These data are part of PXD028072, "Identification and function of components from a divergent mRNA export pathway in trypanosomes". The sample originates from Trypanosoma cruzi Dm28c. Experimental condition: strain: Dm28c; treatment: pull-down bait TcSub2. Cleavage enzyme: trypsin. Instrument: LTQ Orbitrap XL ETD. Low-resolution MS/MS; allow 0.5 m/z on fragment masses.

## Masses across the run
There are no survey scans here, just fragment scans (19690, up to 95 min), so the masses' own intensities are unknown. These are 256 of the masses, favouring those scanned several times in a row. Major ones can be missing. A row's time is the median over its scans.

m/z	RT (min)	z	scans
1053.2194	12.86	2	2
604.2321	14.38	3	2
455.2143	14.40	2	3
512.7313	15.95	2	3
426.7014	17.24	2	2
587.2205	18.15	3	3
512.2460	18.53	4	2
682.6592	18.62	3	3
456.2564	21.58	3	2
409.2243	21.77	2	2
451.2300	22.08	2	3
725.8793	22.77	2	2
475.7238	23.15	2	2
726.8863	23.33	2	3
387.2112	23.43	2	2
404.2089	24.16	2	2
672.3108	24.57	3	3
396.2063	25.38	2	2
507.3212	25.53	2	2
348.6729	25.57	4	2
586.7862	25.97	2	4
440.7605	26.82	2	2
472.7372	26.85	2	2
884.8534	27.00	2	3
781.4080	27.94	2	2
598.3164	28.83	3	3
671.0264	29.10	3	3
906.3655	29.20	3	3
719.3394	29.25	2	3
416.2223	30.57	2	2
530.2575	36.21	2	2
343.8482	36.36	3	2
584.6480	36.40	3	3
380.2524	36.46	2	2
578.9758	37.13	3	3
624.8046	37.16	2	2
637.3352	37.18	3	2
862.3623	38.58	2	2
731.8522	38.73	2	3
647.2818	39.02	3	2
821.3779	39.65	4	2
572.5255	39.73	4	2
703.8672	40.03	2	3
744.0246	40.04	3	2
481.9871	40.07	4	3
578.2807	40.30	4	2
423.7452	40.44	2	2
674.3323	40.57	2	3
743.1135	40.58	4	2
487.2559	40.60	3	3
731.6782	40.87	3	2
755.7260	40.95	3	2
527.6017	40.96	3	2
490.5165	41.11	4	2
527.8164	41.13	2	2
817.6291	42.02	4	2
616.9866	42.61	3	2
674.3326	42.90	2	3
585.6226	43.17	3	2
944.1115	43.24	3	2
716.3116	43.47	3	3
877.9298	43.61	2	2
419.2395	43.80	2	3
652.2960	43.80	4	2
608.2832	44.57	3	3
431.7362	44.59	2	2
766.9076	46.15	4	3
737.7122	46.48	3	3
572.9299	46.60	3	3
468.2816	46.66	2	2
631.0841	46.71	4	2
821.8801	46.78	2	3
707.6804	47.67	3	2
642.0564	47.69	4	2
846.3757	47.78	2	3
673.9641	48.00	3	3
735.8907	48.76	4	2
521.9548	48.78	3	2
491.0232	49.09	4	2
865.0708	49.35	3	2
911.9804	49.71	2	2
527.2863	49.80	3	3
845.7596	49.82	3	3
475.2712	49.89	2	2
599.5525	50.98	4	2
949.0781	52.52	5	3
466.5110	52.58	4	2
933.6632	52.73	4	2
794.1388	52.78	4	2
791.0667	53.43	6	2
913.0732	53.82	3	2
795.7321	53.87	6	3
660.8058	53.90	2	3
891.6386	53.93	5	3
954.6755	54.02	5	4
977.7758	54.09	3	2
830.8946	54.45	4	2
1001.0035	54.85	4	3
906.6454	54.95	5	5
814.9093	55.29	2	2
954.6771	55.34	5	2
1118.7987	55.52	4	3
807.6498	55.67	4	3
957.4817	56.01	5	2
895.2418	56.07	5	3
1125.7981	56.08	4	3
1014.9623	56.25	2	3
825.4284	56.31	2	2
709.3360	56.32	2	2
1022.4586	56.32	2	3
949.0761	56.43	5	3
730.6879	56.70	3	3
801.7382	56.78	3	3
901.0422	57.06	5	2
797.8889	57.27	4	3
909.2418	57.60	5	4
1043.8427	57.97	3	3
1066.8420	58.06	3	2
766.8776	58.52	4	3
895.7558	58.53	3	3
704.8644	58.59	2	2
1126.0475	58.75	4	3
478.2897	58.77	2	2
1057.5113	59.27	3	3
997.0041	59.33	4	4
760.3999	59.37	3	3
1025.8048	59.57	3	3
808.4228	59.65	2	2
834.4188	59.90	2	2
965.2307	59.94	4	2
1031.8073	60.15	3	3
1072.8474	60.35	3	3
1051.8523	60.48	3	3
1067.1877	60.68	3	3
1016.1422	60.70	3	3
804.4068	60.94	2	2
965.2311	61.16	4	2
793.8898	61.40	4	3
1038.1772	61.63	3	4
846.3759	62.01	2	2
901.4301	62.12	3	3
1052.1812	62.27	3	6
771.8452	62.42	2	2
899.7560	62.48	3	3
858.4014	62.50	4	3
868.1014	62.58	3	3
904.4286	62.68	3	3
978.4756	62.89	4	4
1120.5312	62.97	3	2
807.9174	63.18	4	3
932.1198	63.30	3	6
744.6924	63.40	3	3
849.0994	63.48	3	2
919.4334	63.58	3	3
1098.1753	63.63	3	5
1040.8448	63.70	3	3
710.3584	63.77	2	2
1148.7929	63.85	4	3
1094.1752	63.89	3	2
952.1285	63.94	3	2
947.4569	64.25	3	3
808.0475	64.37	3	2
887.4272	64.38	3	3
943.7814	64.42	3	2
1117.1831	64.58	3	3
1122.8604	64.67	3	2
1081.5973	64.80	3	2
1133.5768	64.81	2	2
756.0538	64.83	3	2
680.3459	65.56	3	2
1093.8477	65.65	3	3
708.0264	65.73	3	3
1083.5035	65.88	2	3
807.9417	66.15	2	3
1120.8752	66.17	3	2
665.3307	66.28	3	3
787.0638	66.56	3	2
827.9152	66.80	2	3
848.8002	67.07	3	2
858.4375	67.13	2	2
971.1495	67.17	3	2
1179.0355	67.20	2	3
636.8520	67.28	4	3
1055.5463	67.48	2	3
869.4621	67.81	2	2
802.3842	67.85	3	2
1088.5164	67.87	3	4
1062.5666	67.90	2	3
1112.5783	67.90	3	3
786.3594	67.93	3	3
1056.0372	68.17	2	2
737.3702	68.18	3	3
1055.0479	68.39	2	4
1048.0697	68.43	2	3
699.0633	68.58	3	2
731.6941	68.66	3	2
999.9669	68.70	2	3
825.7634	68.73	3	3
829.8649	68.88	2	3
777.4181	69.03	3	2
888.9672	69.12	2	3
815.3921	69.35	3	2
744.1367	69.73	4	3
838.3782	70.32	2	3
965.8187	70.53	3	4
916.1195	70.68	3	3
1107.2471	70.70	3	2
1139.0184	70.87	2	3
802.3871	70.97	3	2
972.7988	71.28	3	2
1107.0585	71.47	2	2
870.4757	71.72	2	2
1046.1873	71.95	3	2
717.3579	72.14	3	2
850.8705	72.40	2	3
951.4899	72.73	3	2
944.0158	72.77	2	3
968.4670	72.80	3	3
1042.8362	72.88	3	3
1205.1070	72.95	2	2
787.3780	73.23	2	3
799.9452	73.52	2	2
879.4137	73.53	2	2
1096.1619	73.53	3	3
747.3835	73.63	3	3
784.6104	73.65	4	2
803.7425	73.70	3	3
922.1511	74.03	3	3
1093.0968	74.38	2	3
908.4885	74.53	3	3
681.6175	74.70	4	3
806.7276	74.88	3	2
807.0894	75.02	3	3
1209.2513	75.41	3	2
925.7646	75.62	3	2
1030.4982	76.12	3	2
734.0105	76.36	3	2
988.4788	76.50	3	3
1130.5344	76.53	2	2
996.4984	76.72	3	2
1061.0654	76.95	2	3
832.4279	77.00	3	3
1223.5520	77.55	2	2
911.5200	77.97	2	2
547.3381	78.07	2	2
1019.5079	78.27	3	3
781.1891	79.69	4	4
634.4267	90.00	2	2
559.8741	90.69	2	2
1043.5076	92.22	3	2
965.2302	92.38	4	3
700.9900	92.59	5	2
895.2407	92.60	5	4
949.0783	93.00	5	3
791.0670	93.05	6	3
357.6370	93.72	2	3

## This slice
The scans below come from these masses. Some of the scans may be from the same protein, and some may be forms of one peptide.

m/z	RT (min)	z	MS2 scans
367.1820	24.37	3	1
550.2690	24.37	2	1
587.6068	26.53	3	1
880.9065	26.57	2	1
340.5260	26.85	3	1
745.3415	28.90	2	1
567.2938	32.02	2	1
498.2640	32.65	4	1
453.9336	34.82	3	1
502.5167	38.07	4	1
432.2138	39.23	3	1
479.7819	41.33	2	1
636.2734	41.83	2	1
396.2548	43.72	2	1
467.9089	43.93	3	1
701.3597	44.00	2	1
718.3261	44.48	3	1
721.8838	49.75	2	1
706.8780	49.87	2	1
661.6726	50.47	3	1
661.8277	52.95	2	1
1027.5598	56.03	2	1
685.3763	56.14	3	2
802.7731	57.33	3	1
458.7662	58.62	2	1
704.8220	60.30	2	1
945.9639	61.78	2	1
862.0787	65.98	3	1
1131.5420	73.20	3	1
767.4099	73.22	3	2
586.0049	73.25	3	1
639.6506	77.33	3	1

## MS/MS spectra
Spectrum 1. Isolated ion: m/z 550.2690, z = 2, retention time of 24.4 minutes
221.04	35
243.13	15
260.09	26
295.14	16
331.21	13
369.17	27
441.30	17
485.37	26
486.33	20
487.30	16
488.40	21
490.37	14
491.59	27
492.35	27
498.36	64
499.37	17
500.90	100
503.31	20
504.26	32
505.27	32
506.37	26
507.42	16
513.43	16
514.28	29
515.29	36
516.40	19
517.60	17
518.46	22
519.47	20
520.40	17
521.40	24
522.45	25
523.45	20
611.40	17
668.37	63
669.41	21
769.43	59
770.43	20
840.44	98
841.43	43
Candidate: VC(+57.02)ATGLGHER
Chance of being right: 99%
Annotation: y3 at 441.30, y4 at 498.36, y5 at 611.40, y6 at 668.37, y7 at 769.43, y8 at 840.44, y9 2+ at 500.90, b2 at 260.09, b3 at 331.21, y4 isotope at 499.37, y6 isotope at 669.41, y7 isotope at 770.43, y8 isotope at 841.43

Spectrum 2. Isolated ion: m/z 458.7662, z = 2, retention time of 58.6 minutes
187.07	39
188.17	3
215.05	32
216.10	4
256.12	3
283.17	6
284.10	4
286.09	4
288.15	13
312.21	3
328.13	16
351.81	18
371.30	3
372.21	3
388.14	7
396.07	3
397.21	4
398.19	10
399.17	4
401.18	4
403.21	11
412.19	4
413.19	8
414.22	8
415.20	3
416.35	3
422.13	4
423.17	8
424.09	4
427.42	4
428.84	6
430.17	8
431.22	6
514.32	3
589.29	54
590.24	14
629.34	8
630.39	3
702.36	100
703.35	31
Candidate: TLLWDLR
Chance of being right: 95%
Annotation: y2 at 288.15, y3 at 403.21, y4 at 589.29, y5 at 702.36, y5 2+ at 351.81, b2 at 215.05, b3 at 328.13, b4 at 514.32, b5 at 629.34, a2 at 187.07, y4 isotope at 590.24, b5 isotope at 630.39, y5 isotope at 703.35

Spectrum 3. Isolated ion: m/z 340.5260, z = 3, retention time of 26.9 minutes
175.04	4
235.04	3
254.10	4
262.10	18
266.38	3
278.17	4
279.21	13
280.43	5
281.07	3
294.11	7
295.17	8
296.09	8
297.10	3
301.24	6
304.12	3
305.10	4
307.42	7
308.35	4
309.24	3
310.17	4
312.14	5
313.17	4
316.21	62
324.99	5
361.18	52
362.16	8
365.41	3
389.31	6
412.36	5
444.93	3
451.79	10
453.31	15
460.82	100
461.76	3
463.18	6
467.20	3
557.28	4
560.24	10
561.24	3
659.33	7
Candidate: VPHEPVVSR
Chance of being right: 99%
Annotation: y1 at 175.04, y2 at 262.10, y3 at 361.18, y5 at 557.28, y5 2+ at 279.21, y7 2+ at 412.36, y8 2+ at 460.82, b4 at 463.18, b5 at 560.24, b6 at 659.33, y8-H2O 2+ at 451.79, b3-H2O at 316.21, y3 isotope at 362.16, b5 isotope at 561.24

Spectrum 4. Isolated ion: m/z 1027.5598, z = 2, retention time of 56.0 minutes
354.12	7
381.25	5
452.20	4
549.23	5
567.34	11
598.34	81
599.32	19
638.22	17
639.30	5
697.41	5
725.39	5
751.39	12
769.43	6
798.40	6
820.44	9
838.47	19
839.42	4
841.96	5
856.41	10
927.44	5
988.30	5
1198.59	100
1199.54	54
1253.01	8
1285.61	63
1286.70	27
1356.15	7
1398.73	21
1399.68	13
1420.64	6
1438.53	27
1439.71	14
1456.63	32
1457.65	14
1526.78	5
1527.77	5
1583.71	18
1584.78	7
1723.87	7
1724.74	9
Candidate: SVAGGVGGALSPSSETVPGILAK
Chance of being right: 99%
Annotation: y6 at 598.34, y7 at 697.41, y8 at 798.40, y9 at 927.44, y12 at 1198.59, y13 at 1285.61, y14 at 1398.73, y16 at 1526.78, y17 at 1583.71, y18 2+ at 841.96, b10 at 769.43, b11 at 856.41, b17 at 1456.63, b20 at 1723.87, b5-H2O at 354.12, b8-H2O at 567.34, b9-H2O at 638.22, b10-H2O at 751.39, b11-H2O at 838.47, b17-H2O at 1438.53, y6 isotope at 599.32, b9-H2O isotope at 639.30, b11-H2O isotope at 839.42, y12 isotope at 1199.54, y13 isotope at 1286.70, y14 isotope at 1399.68, b17-H2O isotope at 1439.71, b17 isotope at 1457.65, y16 isotope at 1527.77, y17 isotope at 1584.78

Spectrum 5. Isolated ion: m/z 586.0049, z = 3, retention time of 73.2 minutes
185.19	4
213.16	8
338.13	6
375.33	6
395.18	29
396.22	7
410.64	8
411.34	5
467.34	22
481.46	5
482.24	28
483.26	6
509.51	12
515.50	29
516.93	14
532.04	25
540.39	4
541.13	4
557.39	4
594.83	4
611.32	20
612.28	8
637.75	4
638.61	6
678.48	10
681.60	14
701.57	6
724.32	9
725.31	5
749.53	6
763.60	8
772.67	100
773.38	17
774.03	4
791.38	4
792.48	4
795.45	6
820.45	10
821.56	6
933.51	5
Candidate: VIPPSLALVAALESGYR
Chance of being right: 99%
Annotation: y2 at 338.13, y3 at 395.18, y4 at 482.24, y5 at 611.32, y6 at 724.32, y7 at 795.45, y15 2+ at 772.67, b2 at 213.16, b7 at 678.48, b10 2+ at 481.46, b11 2+ at 516.93, b14 2+ at 681.60, a2 at 185.19, y16-NH3 2+ or y16-H2O 2+ at 820.45, y5 isotope at 612.28, y6 isotope at 725.31

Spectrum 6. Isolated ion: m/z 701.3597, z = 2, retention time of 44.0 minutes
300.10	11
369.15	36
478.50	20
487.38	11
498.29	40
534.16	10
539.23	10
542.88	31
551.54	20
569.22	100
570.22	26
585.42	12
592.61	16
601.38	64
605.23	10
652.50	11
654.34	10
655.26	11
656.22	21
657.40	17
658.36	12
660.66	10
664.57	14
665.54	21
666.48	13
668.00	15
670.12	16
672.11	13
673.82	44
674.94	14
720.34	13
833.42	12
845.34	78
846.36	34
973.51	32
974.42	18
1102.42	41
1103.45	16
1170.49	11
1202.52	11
Candidate: SLVEQYIAEHGR
Chance of being right: 99%
Annotation: y3 at 369.15, y4 at 498.29, y5 at 569.22, y7 at 845.34, y8 at 973.51, y8 2+ at 487.38, y9 at 1102.42, y10 2+ at 601.38, b3 at 300.10, b6 at 720.34, b7 at 833.42, b10 at 1170.49, y9-H2O 2+ at 542.88, b5-H2O at 539.23, y5 isotope at 570.22, y7 isotope at 846.36, y8 isotope at 974.42, y9 isotope at 1103.45

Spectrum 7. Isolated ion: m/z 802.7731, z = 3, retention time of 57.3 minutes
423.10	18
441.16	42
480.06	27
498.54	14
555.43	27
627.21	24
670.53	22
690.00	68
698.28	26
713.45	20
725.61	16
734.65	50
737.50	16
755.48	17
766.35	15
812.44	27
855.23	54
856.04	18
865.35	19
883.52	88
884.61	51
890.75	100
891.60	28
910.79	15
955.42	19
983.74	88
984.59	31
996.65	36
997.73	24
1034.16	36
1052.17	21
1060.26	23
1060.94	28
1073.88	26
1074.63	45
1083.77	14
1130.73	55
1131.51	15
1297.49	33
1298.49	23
Candidate: C(+39.99)PVTGEALQKDDLIAVRPTVLK
Chance of being right: 75%
Annotation: y6 at 713.45, y7 at 812.44, y8 at 883.52, y9 at 996.65, y10 2+ at 555.43, y12 2+ at 670.53, y13 2+ at 734.65, y15 2+ at 855.23, y16 2+ at 890.75, y17 2+ at 955.42, y18 2+ at 983.74, y19 2+ at 1034.16, y19 3+ at 690.00, y20 2+ at 1083.77, y21 3+ at 755.48, b4 at 441.16, b6 at 627.21, b7 at 698.28, b12 at 1297.49, b21 2+ at 1130.73, y13-H2O 2+ at 725.61, b4-H2O at 423.10, y8 isotope at 884.61, y9 isotope at 997.73, b12 isotope at 1298.49

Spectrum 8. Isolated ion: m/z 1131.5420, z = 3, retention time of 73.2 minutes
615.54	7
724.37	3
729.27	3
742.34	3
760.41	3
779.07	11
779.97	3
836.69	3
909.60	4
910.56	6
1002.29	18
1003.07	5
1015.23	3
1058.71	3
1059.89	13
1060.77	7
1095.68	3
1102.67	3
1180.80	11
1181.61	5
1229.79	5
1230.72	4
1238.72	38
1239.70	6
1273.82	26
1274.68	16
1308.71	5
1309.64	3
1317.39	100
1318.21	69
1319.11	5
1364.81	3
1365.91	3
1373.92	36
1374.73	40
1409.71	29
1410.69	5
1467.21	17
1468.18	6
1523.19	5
Candidate: TGSSQDALSADEIDALFDVLDRENTGSIPAER
Chance of being right: 90%
Annotation: y11 2+ at 615.54, y18 2+ at 1002.29, y19 2+ at 1059.89, y21 2+ at 1180.80, y23 2+ at 1273.82, y24 2+ at 1317.39, y25 2+ at 1373.92, y27 2+ at 1467.21, b8 at 760.41, y25-H2O 2+ at 1364.81, b8-H2O at 742.34, y14 2+ or b16-H2O 2+ at 779.07

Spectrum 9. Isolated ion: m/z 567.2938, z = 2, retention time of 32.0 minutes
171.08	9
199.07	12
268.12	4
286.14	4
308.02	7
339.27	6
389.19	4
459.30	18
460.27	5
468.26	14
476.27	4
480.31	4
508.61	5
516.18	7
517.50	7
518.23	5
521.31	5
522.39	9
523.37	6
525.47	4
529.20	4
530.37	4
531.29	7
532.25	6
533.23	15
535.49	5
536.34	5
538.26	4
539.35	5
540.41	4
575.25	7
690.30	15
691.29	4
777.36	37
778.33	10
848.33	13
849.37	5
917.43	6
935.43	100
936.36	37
Candidate: VVSASDDATLR
Chance of being right: 99%
Annotation: y3 at 389.19, y4 at 460.27, y5 at 575.25, y6 at 690.30, y7 at 777.36, y8 at 848.33, y9 at 935.43, y9 2+ at 468.26, b2 at 199.07, b3 at 286.14, y9-H2O at 917.43, y9-H2O 2+ at 459.30, b3-H2O at 268.12, b4-H2O at 339.27, a2 at 171.08, a6 at 531.29, y6 isotope at 691.29, y7 isotope at 778.33, y8 isotope at 849.37, y9 isotope at 936.36

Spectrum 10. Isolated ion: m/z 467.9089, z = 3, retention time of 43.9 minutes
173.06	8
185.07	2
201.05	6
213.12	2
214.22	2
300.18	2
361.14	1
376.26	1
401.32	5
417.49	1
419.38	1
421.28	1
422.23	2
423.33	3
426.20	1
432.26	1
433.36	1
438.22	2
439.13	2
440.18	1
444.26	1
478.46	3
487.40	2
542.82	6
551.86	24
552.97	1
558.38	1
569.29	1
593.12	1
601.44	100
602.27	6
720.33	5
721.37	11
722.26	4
Same neutral mass as scan 6, at another charge and at about the same time. The peaks in common include scan 6's b6, y8 2+ and y10 2+.
Candidate: SLVEQYIAEHGR
Chance of being right: 99%
Annotation: y7 2+ at 423.33, y8 2+ at 487.40, y9 2+ at 551.86, y10 2+ at 601.44, y11 3+ at 439.13, b2 at 201.05, b6 at 720.33, y8-H2O 2+ at 478.46, y9-H2O 2+ at 542.82, a2 at 173.06

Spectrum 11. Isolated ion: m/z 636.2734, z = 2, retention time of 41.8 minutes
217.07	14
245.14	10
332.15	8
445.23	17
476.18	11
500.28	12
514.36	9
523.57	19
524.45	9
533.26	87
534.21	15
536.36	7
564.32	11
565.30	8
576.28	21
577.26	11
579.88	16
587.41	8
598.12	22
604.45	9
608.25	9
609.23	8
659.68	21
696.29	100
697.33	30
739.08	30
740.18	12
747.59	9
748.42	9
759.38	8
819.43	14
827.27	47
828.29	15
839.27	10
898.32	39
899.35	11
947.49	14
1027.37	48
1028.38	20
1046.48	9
Candidate: LMEAMYGDEGR
Chance of being right: 99%
Annotation: y4 at 476.18, y5 at 533.26, y6 at 696.29, y7 at 827.27, y8 at 898.32, y9 at 1027.37, y9 2+ at 514.36, y10 2+ at 579.88, b2 at 245.14, b4 at 445.23, b5 at 576.28, a2 at 217.07, y5 isotope at 534.21, y6 isotope at 697.33, y7 isotope at 828.29, y8 isotope at 899.35, y9 isotope at 1028.38

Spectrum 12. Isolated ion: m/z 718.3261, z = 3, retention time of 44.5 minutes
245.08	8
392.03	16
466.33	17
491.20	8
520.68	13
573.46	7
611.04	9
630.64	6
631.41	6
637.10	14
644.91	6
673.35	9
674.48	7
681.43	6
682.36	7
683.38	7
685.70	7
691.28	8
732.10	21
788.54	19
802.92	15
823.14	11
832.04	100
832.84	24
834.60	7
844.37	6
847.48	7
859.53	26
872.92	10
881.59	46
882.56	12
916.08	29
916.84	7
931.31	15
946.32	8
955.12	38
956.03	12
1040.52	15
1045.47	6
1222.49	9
Candidate: DEFVSLC(+57.02)EKNPNNC(+57.02)LDAK
Chance of being right: 90%
Annotation: y8 at 931.31, y8 2+ at 466.33, y9 at 1045.47, y12 2+ at 732.10, y13 2+ at 788.54, y14 2+ at 832.04, y15 2+ at 881.59, y16 2+ at 955.12, y16 3+ at 637.10, b2 at 245.08, b4 at 491.20, b6 at 691.28, b10 at 1222.49, b6-H2O at 673.35, b3 or y10 3+ at 392.03

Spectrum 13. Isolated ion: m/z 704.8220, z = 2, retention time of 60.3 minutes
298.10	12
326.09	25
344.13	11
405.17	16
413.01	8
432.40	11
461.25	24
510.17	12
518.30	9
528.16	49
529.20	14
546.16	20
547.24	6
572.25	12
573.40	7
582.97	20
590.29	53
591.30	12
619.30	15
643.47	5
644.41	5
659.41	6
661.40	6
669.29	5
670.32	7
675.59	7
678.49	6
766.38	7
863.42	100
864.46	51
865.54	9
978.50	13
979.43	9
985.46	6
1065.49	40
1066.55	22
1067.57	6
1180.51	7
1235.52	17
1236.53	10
Candidate: (+42.01)-WDSDPFTLTER
Chance of being right: 85%
Annotation: y3 at 405.17, y4 at 518.30, y5 at 619.30, y6 at 766.38, y7 at 863.42, y7 2+ at 432.40, y8 at 978.50, y9 at 1065.49, y10 at 1180.51, b2 at 344.13, b4 at 546.16, b2-H2O at 326.09, b3-H2O at 413.01, b4-H2O at 528.16, b4-H2O isotope at 529.20, b4 isotope at 547.24, y7 isotope at 864.46, y8 isotope at 979.43, y9 isotope at 1066.55

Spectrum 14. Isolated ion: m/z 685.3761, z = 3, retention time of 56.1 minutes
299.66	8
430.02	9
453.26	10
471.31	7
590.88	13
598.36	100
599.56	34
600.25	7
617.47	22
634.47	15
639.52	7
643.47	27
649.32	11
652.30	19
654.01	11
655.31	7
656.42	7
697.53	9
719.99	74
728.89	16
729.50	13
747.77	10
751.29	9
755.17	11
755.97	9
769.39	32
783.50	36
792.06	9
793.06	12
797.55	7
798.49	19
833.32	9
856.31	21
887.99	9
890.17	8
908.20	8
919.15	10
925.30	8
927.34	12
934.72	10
Same neutral mass as scan 4, at another charge and at about the same time. Recurring here: that scan's b10, b11, y6, y7, y8 and y9.
Candidate: SVAGGVGGALSPSSETVPGILAK
Chance of being right: 90%
Annotation: y6 at 598.36, y6 2+ at 299.66, y7 at 697.53, y8 at 798.49, y9 at 927.34, y12 2+ at 600.25, y13 2+ at 643.47, y21 2+ at 934.72, b6 at 471.31, b9 at 656.42, b10 at 769.39, b11 at 856.31, b17 2+ at 728.89, b21 2+ at 919.15, y13-H2O 2+ at 634.47, y17-H2O 2+ at 783.50, y20-H2O 2+ at 890.17, b6-H2O at 453.26, b10-H2O at 751.29, b17-H2O 2+ at 719.99

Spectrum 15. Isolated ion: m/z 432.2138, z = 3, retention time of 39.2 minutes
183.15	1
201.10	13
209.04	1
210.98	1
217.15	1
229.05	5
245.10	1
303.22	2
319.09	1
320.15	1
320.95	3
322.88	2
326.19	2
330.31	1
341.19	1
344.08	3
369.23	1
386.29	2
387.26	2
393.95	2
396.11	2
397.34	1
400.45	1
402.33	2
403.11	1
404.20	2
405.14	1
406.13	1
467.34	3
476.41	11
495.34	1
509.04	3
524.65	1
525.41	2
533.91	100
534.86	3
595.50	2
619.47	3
Candidate: DLDEYDKLQR
Chance of being right: 95%
Annotation: y7 2+ at 476.41, y8 2+ at 533.91, b2 at 229.05, b3 at 344.08, y7-H2O 2+ at 467.34, a2 at 201.10

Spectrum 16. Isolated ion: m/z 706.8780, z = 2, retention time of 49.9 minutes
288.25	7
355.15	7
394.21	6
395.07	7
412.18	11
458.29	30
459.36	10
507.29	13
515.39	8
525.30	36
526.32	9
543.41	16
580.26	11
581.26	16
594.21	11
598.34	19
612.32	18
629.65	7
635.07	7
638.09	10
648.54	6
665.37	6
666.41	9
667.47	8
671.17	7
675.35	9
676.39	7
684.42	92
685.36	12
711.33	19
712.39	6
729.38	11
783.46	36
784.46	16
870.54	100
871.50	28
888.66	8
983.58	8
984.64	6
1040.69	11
Candidate: SGGGGGGLSVPEAVLR
Chance of being right: 99%
Annotation: y2 at 288.25, y4 at 458.29, y6 at 684.42, y7 at 783.46, y8 at 870.54, y9 at 983.58, y10 at 1040.69, y14 2+ at 635.07, b8 at 543.41, b10 at 729.38, y6-H2O at 666.41, b6-H2O at 355.15, b7-H2O at 412.18, b8-H2O at 525.30, b9-H2O at 612.32, b10-H2O at 711.33, y4 isotope at 459.36, b8-H2O isotope at 526.32, y6 isotope at 685.36, y7 isotope at 784.46, y8 isotope at 871.50, y9 isotope at 984.64

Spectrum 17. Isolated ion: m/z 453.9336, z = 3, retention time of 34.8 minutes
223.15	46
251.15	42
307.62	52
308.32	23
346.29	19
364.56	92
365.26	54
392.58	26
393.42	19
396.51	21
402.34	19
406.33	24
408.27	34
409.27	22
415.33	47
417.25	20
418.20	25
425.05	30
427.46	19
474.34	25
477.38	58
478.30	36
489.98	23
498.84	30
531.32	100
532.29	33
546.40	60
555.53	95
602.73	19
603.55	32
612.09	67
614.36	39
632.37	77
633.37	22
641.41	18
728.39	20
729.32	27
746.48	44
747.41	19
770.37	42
Candidate: HIILHNTGSVLR
Chance of being right: 99%
Annotation: y4 at 474.34, y5 at 531.32, y6 at 632.37, y7 at 746.48, y9 2+ at 498.84, y10 2+ at 555.53, y11 2+ at 612.09, b2 at 251.15, b4 at 477.38, b5 at 614.36, b7 2+ at 415.33, y9-H2O 2+ at 489.98, b3-H2O at 346.29, b7-H2O 2+ at 406.33, a2 at 223.15, b6 or y7-H2O at 728.39, y5 isotope at 532.29, y6 isotope at 633.37, y7 isotope at 747.41

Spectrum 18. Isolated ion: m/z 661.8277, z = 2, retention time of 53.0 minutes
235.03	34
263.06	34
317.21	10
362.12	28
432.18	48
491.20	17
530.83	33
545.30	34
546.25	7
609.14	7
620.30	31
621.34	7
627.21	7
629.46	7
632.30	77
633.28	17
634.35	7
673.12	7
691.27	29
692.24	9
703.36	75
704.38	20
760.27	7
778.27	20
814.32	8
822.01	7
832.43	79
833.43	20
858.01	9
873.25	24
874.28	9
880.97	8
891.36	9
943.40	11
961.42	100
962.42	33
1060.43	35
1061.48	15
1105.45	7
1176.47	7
Candidate: DFVEEASIDVAK
Chance of being right: 99%
Annotation: y3 at 317.21, y4 at 432.18, y5 at 545.30, y6 at 632.30, y7 at 703.36, y8 at 832.43, y9 at 961.42, y10 at 1060.43, y10 2+ at 530.83, b2 at 263.06, b3 at 362.12, b4 at 491.20, b5 at 620.30, b6 at 691.27, b7 at 778.27, b8 at 891.36, b10 at 1105.45, b11 at 1176.47, y8-H2O at 814.32, y9-H2O at 943.40, b6-H2O at 673.12, b7-H2O at 760.27, b8-H2O at 873.25, a2 at 235.03, y5 isotope at 546.25, b5 isotope at 621.34, y6 isotope at 633.28, b6 isotope at 692.24, y7 isotope at 704.38, y8 isotope at 833.43, b8-H2O isotope at 874.28, y9 isotope at 962.42, y10 isotope at 1061.48

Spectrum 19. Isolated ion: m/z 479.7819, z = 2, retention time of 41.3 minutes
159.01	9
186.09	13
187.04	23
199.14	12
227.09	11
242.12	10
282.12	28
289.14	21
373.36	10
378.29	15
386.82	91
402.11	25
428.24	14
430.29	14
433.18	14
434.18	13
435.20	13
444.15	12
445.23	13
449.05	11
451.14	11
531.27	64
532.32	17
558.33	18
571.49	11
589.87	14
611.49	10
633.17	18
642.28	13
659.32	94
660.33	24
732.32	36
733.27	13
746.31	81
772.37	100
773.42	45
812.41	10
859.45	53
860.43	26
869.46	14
Candidate: VSLQEIAAK
Chance of being right: 99%
Annotation: y3 at 289.14, y4 at 402.11, y5 at 531.27, y6 at 659.32, y7 at 772.37, y7 2+ at 386.82, y8 at 859.45, y8 2+ at 430.29, b2 at 187.04, b4 at 428.24, b8 at 812.41, b3-H2O at 282.12, a2 at 159.01, y6-NH3 or a6 at 642.28, y5 isotope at 532.32, y6 isotope at 660.33, y7 isotope at 773.42, y8 isotope at 860.43

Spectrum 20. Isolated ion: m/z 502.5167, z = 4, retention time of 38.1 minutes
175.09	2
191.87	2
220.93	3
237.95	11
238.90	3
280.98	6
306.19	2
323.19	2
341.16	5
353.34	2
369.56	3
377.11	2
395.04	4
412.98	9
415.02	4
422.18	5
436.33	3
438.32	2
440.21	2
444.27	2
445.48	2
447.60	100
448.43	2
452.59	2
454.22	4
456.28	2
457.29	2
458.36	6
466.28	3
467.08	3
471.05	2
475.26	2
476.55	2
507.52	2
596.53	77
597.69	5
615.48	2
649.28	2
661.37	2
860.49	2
Candidate: unidentified

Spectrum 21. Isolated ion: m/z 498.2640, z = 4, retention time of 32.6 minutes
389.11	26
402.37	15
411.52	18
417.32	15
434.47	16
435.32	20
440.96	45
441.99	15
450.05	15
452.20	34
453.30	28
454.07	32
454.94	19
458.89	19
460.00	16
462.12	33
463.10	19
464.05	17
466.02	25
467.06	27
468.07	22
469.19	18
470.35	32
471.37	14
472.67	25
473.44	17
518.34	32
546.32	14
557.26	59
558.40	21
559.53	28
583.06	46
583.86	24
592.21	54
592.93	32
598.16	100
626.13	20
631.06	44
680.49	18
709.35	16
Candidate: VVDKDIHATHENLETLR
Chance of being right: 99%
Annotation: y3 at 389.11, y4 at 518.34, y10 2+ at 592.21, y11 3+ at 440.96, y15 3+ at 598.16, b5 at 557.26, b12 2+ at 680.49, b12 3+ at 454.07, y5 or y16 3+ at 631.06, b5 isotope at 558.40

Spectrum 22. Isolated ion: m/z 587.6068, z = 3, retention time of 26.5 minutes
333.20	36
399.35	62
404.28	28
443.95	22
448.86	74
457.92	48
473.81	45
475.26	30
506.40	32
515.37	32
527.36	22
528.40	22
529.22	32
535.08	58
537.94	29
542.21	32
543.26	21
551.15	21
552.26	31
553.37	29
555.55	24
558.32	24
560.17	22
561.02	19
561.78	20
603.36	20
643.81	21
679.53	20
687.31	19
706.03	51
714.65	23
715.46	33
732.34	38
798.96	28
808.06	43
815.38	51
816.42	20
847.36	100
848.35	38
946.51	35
Candidate: DRDAAGTQVDEQAAGEK
Chance of being right: 99%
Annotation: y3 at 333.20, y4 at 404.28, y5 at 475.26, y6 at 603.36, y7 at 732.34, y8 at 847.36, y9 at 946.51, y9 2+ at 473.81, y10 2+ at 537.94, b5 at 529.22, b7 at 687.31, b8 at 815.38, b9 2+ at 457.92, b10 2+ at 515.37, b13 2+ at 679.53, b16 2+ at 808.06, b16-H2O 2+ at 798.96, b8 isotope at 816.42, y8 isotope at 848.35

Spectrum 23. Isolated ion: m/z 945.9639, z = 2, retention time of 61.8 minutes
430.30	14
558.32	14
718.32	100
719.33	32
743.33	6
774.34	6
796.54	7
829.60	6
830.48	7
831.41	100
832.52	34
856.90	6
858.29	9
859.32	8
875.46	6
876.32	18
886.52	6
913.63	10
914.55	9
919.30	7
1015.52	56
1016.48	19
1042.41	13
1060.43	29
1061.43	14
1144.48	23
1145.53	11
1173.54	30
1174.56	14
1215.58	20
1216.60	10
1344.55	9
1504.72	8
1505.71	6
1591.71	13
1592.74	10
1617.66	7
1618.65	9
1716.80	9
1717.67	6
Candidate: IWSC(+57.02)EAEALLC(+57.02)QGVVR
Chance of being right: 99%
Annotation: y4 at 430.30, y5 at 558.32, y6 at 718.32, y7 at 831.41, y9 at 1015.52, y10 at 1144.48, y11 at 1215.58, y12 at 1344.55, y13 at 1504.72, y14 at 1591.71, y14 2+ at 796.54, b7 at 876.32, b9 at 1060.43, b10 at 1173.54, b14 at 1617.66, b15 at 1716.80, b7-H2O at 858.29, b9-H2O at 1042.41, a8 at 919.30, y6 isotope at 719.33, y7 isotope at 832.52, y9 isotope at 1016.48, b9 isotope at 1061.43, y10 isotope at 1145.53, b10 isotope at 1174.56, y11 isotope at 1216.60, y13 isotope at 1505.71, y14 isotope at 1592.74, b14 isotope at 1618.65, b15 isotope at 1717.67

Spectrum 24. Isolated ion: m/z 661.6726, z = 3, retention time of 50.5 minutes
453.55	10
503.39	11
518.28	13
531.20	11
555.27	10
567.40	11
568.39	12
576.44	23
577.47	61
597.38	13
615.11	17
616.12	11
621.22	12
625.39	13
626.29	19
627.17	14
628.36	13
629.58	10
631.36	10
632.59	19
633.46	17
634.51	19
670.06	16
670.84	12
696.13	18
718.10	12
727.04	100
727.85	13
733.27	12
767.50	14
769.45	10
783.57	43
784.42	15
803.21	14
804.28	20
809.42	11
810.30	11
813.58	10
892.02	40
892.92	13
Candidate: AEGC(+57.02)IIGEPTGMTVVIAHK
Chance of being right: 90%
Annotation: y5 at 567.40, y7 at 767.50, y11 2+ at 577.47, y14 2+ at 727.04, y15 2+ at 783.57, y17 2+ at 892.02, b5 at 531.20, b6-H2O at 626.29

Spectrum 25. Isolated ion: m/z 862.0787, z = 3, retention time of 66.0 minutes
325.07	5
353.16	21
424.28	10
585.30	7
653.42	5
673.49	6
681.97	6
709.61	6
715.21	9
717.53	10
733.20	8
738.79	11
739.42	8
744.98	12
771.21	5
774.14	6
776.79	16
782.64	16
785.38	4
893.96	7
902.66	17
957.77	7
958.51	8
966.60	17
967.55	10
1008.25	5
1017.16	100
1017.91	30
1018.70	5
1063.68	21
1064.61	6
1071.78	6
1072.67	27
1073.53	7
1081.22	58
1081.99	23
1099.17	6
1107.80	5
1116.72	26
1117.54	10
Candidate: (-17.03)-QQLAQTQQELAQALHQYESAC(+57.02)R
Chance of being right: 90%
Annotation: y6 at 785.38, y11 2+ at 681.97, y12 2+ at 717.53, y13 2+ at 774.14, y15 2+ at 902.66, y16 2+ at 966.60, y17 2+ at 1017.16, y18 2+ at 1081.22, y19 3+ at 744.98, y20 3+ at 782.64, b3 at 353.16, b4 at 424.28, b6 at 653.42, a3 at 325.07, y19 2+ or b20-H2O 2+ at 1116.72

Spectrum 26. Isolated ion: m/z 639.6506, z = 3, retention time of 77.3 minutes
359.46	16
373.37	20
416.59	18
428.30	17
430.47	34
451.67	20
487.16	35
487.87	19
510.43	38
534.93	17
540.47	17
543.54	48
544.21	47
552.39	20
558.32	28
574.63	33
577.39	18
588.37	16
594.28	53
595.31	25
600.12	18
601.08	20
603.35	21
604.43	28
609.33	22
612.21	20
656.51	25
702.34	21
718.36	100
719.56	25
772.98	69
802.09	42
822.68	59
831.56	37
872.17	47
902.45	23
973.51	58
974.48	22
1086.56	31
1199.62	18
Compared with scan 23, this peptide measures about 26.02 Da heavier. The peaks in common include that scan's y4, y5, y6 and y7. Shifted by that mass: that scan's b7 to 902.45, b9 to 1086.56, b10 to 1199.62.
Candidate: (+26.02)-IWSC(+57.02)EAEALLC(+57.02)QGVVR
Chance of being right: 85%
Annotation: y3 at 373.37, y4 at 430.47, y5 at 558.32, y6 at 718.36, y7 at 831.56, y7 2+ at 416.59, b5 at 702.34, b7 at 902.45, b8 at 973.51, b8 2+ at 487.16, b9 at 1086.56, b9 2+ at 544.21, b10 at 1199.62, b13 2+ at 772.98, b14 2+ at 822.68, b15 2+ at 872.17, y5-H2O at 540.47, b9-H2O 2+ at 534.93, b8 isotope at 974.48

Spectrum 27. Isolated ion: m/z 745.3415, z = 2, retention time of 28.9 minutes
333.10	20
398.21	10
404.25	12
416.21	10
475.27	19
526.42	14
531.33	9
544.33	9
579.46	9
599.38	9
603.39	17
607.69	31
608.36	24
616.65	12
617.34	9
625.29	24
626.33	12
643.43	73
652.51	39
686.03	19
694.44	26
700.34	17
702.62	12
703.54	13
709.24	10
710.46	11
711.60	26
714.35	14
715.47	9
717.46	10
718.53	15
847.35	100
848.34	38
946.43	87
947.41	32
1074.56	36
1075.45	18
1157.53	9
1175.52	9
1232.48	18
Compared with scan 22, the neutral mass is about 271.13 Da lighter. Recurring here: that scan's y3, y4, y5, y6, y8 and y9. Shifted by that mass: that scan's b7 to 416.21 (b5 here), b8 to 544.33 (b6 here).
Candidate: DAAGTQVDEQAAGEK
Chance of being right: 99%
Annotation: y3 at 333.10, y4 at 404.25, y5 at 475.27, y6 at 603.39, y8 at 847.35, y9 at 946.43, y10 at 1074.56, y11 at 1175.52, y12 at 1232.48, y13 2+ at 652.51, b5 at 416.21, b6 at 544.33, b12 at 1157.53, y7-H2O at 714.35, b5-H2O at 398.21, b7-H2O at 625.29, b7 or y13-H2O 2+ at 643.43, y8 isotope at 848.34, y9 isotope at 947.41, y10 isotope at 1075.45

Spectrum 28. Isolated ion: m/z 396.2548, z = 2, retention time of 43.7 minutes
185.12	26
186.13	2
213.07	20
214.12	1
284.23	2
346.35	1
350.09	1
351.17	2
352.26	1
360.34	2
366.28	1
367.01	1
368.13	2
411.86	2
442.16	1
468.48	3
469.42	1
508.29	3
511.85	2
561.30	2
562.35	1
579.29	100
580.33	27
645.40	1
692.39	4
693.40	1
Candidate: VIATFIK
Chance of being right: 98%
Annotation: y4 at 508.29, y5 at 579.29, y6 at 692.39, b2 at 213.07, b6 at 645.40, y5-H2O at 561.30, a2 at 185.12, y5 isotope at 580.33, y6 isotope at 693.40

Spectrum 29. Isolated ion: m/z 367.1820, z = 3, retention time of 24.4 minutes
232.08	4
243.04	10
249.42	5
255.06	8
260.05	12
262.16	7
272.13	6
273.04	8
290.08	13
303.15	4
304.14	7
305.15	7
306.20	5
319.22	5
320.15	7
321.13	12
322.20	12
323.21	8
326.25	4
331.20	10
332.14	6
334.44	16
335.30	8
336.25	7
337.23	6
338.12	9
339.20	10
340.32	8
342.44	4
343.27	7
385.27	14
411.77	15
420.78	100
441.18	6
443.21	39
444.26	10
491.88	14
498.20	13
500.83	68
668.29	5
Same neutral mass as scan 1, in a different charge state and at about the same time. The peaks in common include scan 1's b2, b3, y3, y4, y6 and y9 2+.
Candidate: VC(+57.02)ATGLGHER
Chance of being right: 99%
Annotation: y2 at 304.14, y3 at 441.18, y4 at 498.20, y6 at 668.29, y7 2+ at 385.27, y8 2+ at 420.78, y9 2+ at 500.83, b2 at 260.05, b3 at 331.20, y8-H2O 2+ at 411.77, y9-H2O 2+ at 491.88, b7-H2O 2+ at 321.13, a2 at 232.08, a3 at 303.15, y9 3+ or y6 2+ at 334.44

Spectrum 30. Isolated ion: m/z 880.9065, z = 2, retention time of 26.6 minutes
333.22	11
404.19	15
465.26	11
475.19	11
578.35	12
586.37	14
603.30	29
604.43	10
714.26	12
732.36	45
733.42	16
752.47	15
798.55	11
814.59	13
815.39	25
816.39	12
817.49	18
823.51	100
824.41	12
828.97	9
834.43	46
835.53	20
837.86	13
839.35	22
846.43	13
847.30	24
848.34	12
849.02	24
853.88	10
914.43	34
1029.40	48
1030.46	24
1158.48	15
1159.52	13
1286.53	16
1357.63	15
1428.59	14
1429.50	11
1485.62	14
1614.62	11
Same neutral mass as scan 22, at another charge and at about the same time. The peaks in common include scan 22's b8, y3, y4, y5, y6, y7 and y8.
Candidate: DRDAAGTQVDEQAAGEK
Chance of being right: 99%
Annotation: y3 at 333.22, y4 at 404.19, y5 at 475.19, y6 at 603.30, y7 at 732.36, y8 at 847.30, y16 2+ at 823.51, b6 at 586.37, b8 at 815.39, b9 at 914.43, b10 at 1029.40, b11 at 1158.48, b12 at 1286.53, b14 at 1428.59, b15 at 1485.62, b16 at 1614.62, y7-H2O at 714.26, y16-H2O 2+ at 814.59, b13 or y14-NH3 at 1357.63, y6 isotope at 604.43, y7 isotope at 733.42, b8 isotope at 816.39, y8 isotope at 848.34, b10 isotope at 1030.46, b11 isotope at 1159.52, b14 isotope at 1429.50

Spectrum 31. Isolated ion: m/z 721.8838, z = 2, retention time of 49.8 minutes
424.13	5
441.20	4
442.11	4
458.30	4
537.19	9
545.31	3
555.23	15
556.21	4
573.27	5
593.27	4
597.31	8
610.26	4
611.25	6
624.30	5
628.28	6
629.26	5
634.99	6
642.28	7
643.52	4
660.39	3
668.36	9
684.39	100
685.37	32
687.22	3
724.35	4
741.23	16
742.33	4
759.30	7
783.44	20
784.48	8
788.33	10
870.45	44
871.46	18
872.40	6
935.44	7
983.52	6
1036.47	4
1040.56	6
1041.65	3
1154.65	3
Candidate: SGGSGGGLSVPEAVLR
Chance of being right: 90%
Annotation: y4 at 458.30, y6 at 684.39, y7 at 783.44, y8 at 870.45, y9 at 983.52, y10 at 1040.56, y12 at 1154.65, b8 at 573.27, b9 at 660.39, b10 at 759.30, y4-NH3 at 441.20, b8-H2O at 555.23, b9-H2O at 642.28, b10-H2O at 741.23, a8 at 545.31, b8-H2O isotope at 556.21, y6 isotope at 685.37, b10-H2O isotope at 742.33, y7 isotope at 784.48, y8 isotope at 871.46, y10 isotope at 1041.65

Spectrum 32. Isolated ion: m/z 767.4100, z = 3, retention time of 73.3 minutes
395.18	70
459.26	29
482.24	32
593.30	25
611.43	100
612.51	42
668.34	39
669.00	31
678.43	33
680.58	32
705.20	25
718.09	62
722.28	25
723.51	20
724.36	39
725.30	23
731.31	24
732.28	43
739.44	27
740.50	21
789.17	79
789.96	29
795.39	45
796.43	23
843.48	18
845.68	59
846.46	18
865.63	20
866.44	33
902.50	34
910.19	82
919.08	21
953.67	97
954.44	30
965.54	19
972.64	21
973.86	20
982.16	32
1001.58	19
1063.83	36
Compared with scan 5, this peptide measures about 544.22 Da heavier. Recurring here: scan 5's y3, y4, y5, y6 and y7. Shifted by that mass, divided by the ion's charge: that scan's b11 2+ to 789.17 (b16 2+ here), b14 2+ to 953.67 (b19 2+ here).
Candidate: DDGEKVIPPSLALVAALESGYR
Chance of being right: 90%
Annotation: y3 at 395.18, y4 at 482.24, y5 at 611.43, y6 at 724.36, y7 at 795.39, y8 at 866.44, y9 at 965.54, b13 2+ at 668.34, b14 2+ at 718.09, b16 2+ at 789.17, b17 2+ at 845.68, b18 2+ at 910.19, b19 2+ at 953.67, b20 2+ at 982.16, b21 2+ at 1063.83, y5-H2O at 593.30, b7-H2O at 739.44, y5 isotope at 612.51, y6 isotope at 725.30, y7 isotope at 796.43

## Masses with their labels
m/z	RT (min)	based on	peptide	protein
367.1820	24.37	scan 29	VC(+57.02)ATGLGHER	Pre-mRNA-processing factor 19 (A0A2V2UM91)
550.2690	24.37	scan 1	VC(+57.02)ATGLGHER	Pre-mRNA-processing factor 19 (A0A2V2UM91)
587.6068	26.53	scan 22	DRDAAGTQVDEQAAGEK	Pre-mRNA-processing factor 19 (A0A2V2UM91)
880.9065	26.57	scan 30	DRDAAGTQVDEQAAGEK	Pre-mRNA-processing factor 19 (A0A2V2UM91)
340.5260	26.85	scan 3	VPHEPVVSR	Pre-mRNA-processing factor 19 (A0A2V2UM91)
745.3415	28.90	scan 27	DAAGTQVDEQAAGEK	Pre-mRNA-processing factor 19 (A0A2V2UM91)
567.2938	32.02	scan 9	VVSASDDATLR	Pre-mRNA-processing factor 19 (A0A2V2UM91)
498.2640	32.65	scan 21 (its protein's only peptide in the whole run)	VVDKDIHATHENLETLR	Putative ATP synthase, epsilon chain (A0A2V2VK02) (rests on one peptide)
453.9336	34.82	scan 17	HIILHNTGSVLR	Pre-mRNA-processing factor 19 (A0A2V2UM91)
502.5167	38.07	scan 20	not assigned	-
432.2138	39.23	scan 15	DLDEYDKLQR	Pre-mRNA-processing factor 19 (A0A2V2UM91)
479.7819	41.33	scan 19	VSLQEIAAK	Putative I/6 autoantigen (A0A2V2V2Z7)
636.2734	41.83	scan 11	LMEAMYGDEGR	Putative I/6 autoantigen (A0A2V2V2Z7)
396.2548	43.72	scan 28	VIATFIK	Pre-mRNA-processing factor 19 (A0A2V2UM91)
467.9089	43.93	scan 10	SLVEQYIAEHGR	Pre-mRNA-processing factor 19 (A0A2V2UM91)
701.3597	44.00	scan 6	SLVEQYIAEHGR	Pre-mRNA-processing factor 19 (A0A2V2UM91)
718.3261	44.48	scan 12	DEFVSLC(+57.02)EKNPNNC(+57.02)LDAK	Putative I/6 autoantigen (A0A2V2V2Z7)
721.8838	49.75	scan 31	SGGSGGGLSVPEAVLR	Pre-mRNA-processing factor 19 (A0A2V2UM91)
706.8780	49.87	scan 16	SGGGGGGLSVPEAVLR	a variant or close relative of Pre-mRNA-processing factor 19 (A0A2V2UM91)
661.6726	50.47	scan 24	AEGC(+57.02)IIGEPTGMTVVIAHK	Peptidase family M20/M25/M40 (A0A7J6XIN1)
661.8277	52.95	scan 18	DFVEEASIDVAK	Pre-mRNA-processing factor 19 (A0A2V2UM91)
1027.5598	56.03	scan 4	SVAGGVGGALSPSSETVPGILAK	Pre-mRNA-processing factor 19 (A0A2V2UM91)
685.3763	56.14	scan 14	SVAGGVGGALSPSSETVPGILAK	Pre-mRNA-processing factor 19 (A0A2V2UM91)
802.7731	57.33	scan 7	C(+39.99)PVTGEALQKDDLIAVRPTVLK (uncertain)	Pre-mRNA-processing factor 19 (A0A2V2UM91), if the peptide is right
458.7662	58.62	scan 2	TLLWDLR	Pre-mRNA-processing factor 19 (A0A2V2UM91)
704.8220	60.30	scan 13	(+42.01)-WDSDPFTLTER	Peptidase family M20/M25/M40 (A0A7J6XIN1)
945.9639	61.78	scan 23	IWSC(+57.02)EAEALLC(+57.02)QGVVR	Pre-mRNA-processing factor 19 (A0A2V2UM91)
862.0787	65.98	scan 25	(-17.03)-QQLAQTQQELAQALHQYESAC(+57.02)R	Pre-mRNA-processing factor 19 (A0A2V2UM91)
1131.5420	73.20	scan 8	TGSSQDALSADEIDALFDVLDRENTGSIPAER	Putative I/6 autoantigen (A0A2V2V2Z7)
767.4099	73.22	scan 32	DDGEKVIPPSLALVAALESGYR	Putative I/6 autoantigen (A0A2V2V2Z7)
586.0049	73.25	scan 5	VIPPSLALVAALESGYR	Putative I/6 autoantigen (A0A2V2V2Z7)
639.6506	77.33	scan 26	(+26.02)-IWSC(+57.02)EAEALLC(+57.02)QGVVR	Pre-mRNA-processing factor 19 (A0A2V2UM91)

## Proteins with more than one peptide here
- Scans 1, 2, 3, 4, 6, 9, 10, 14, 15, 16, 17, 18, 22, 23, 25, 26, 27, 28, 29, 30 and 31: 16 peptides of Pre-mRNA-processing factor 19 (C4B63_175g16, A0A2V2UM91) or of its close relatives. Scan 7 may belong here too.
- Scans 5, 8, 11, 12, 19 and 32: 6 peptides of Putative I/6 autoantigen (C4B63_49g56, A0A2V2V2Z7). These scans cover residues 17-38, 60-77 and 95-146 of its 214 residues.
- Scans 13 and 24: 2 peptides of Peptidase family M20/M25/M40 (ECC02_013032, A0A7J6XIN1). These scans cover residues 224-234 and 298-316 of its 532 residues.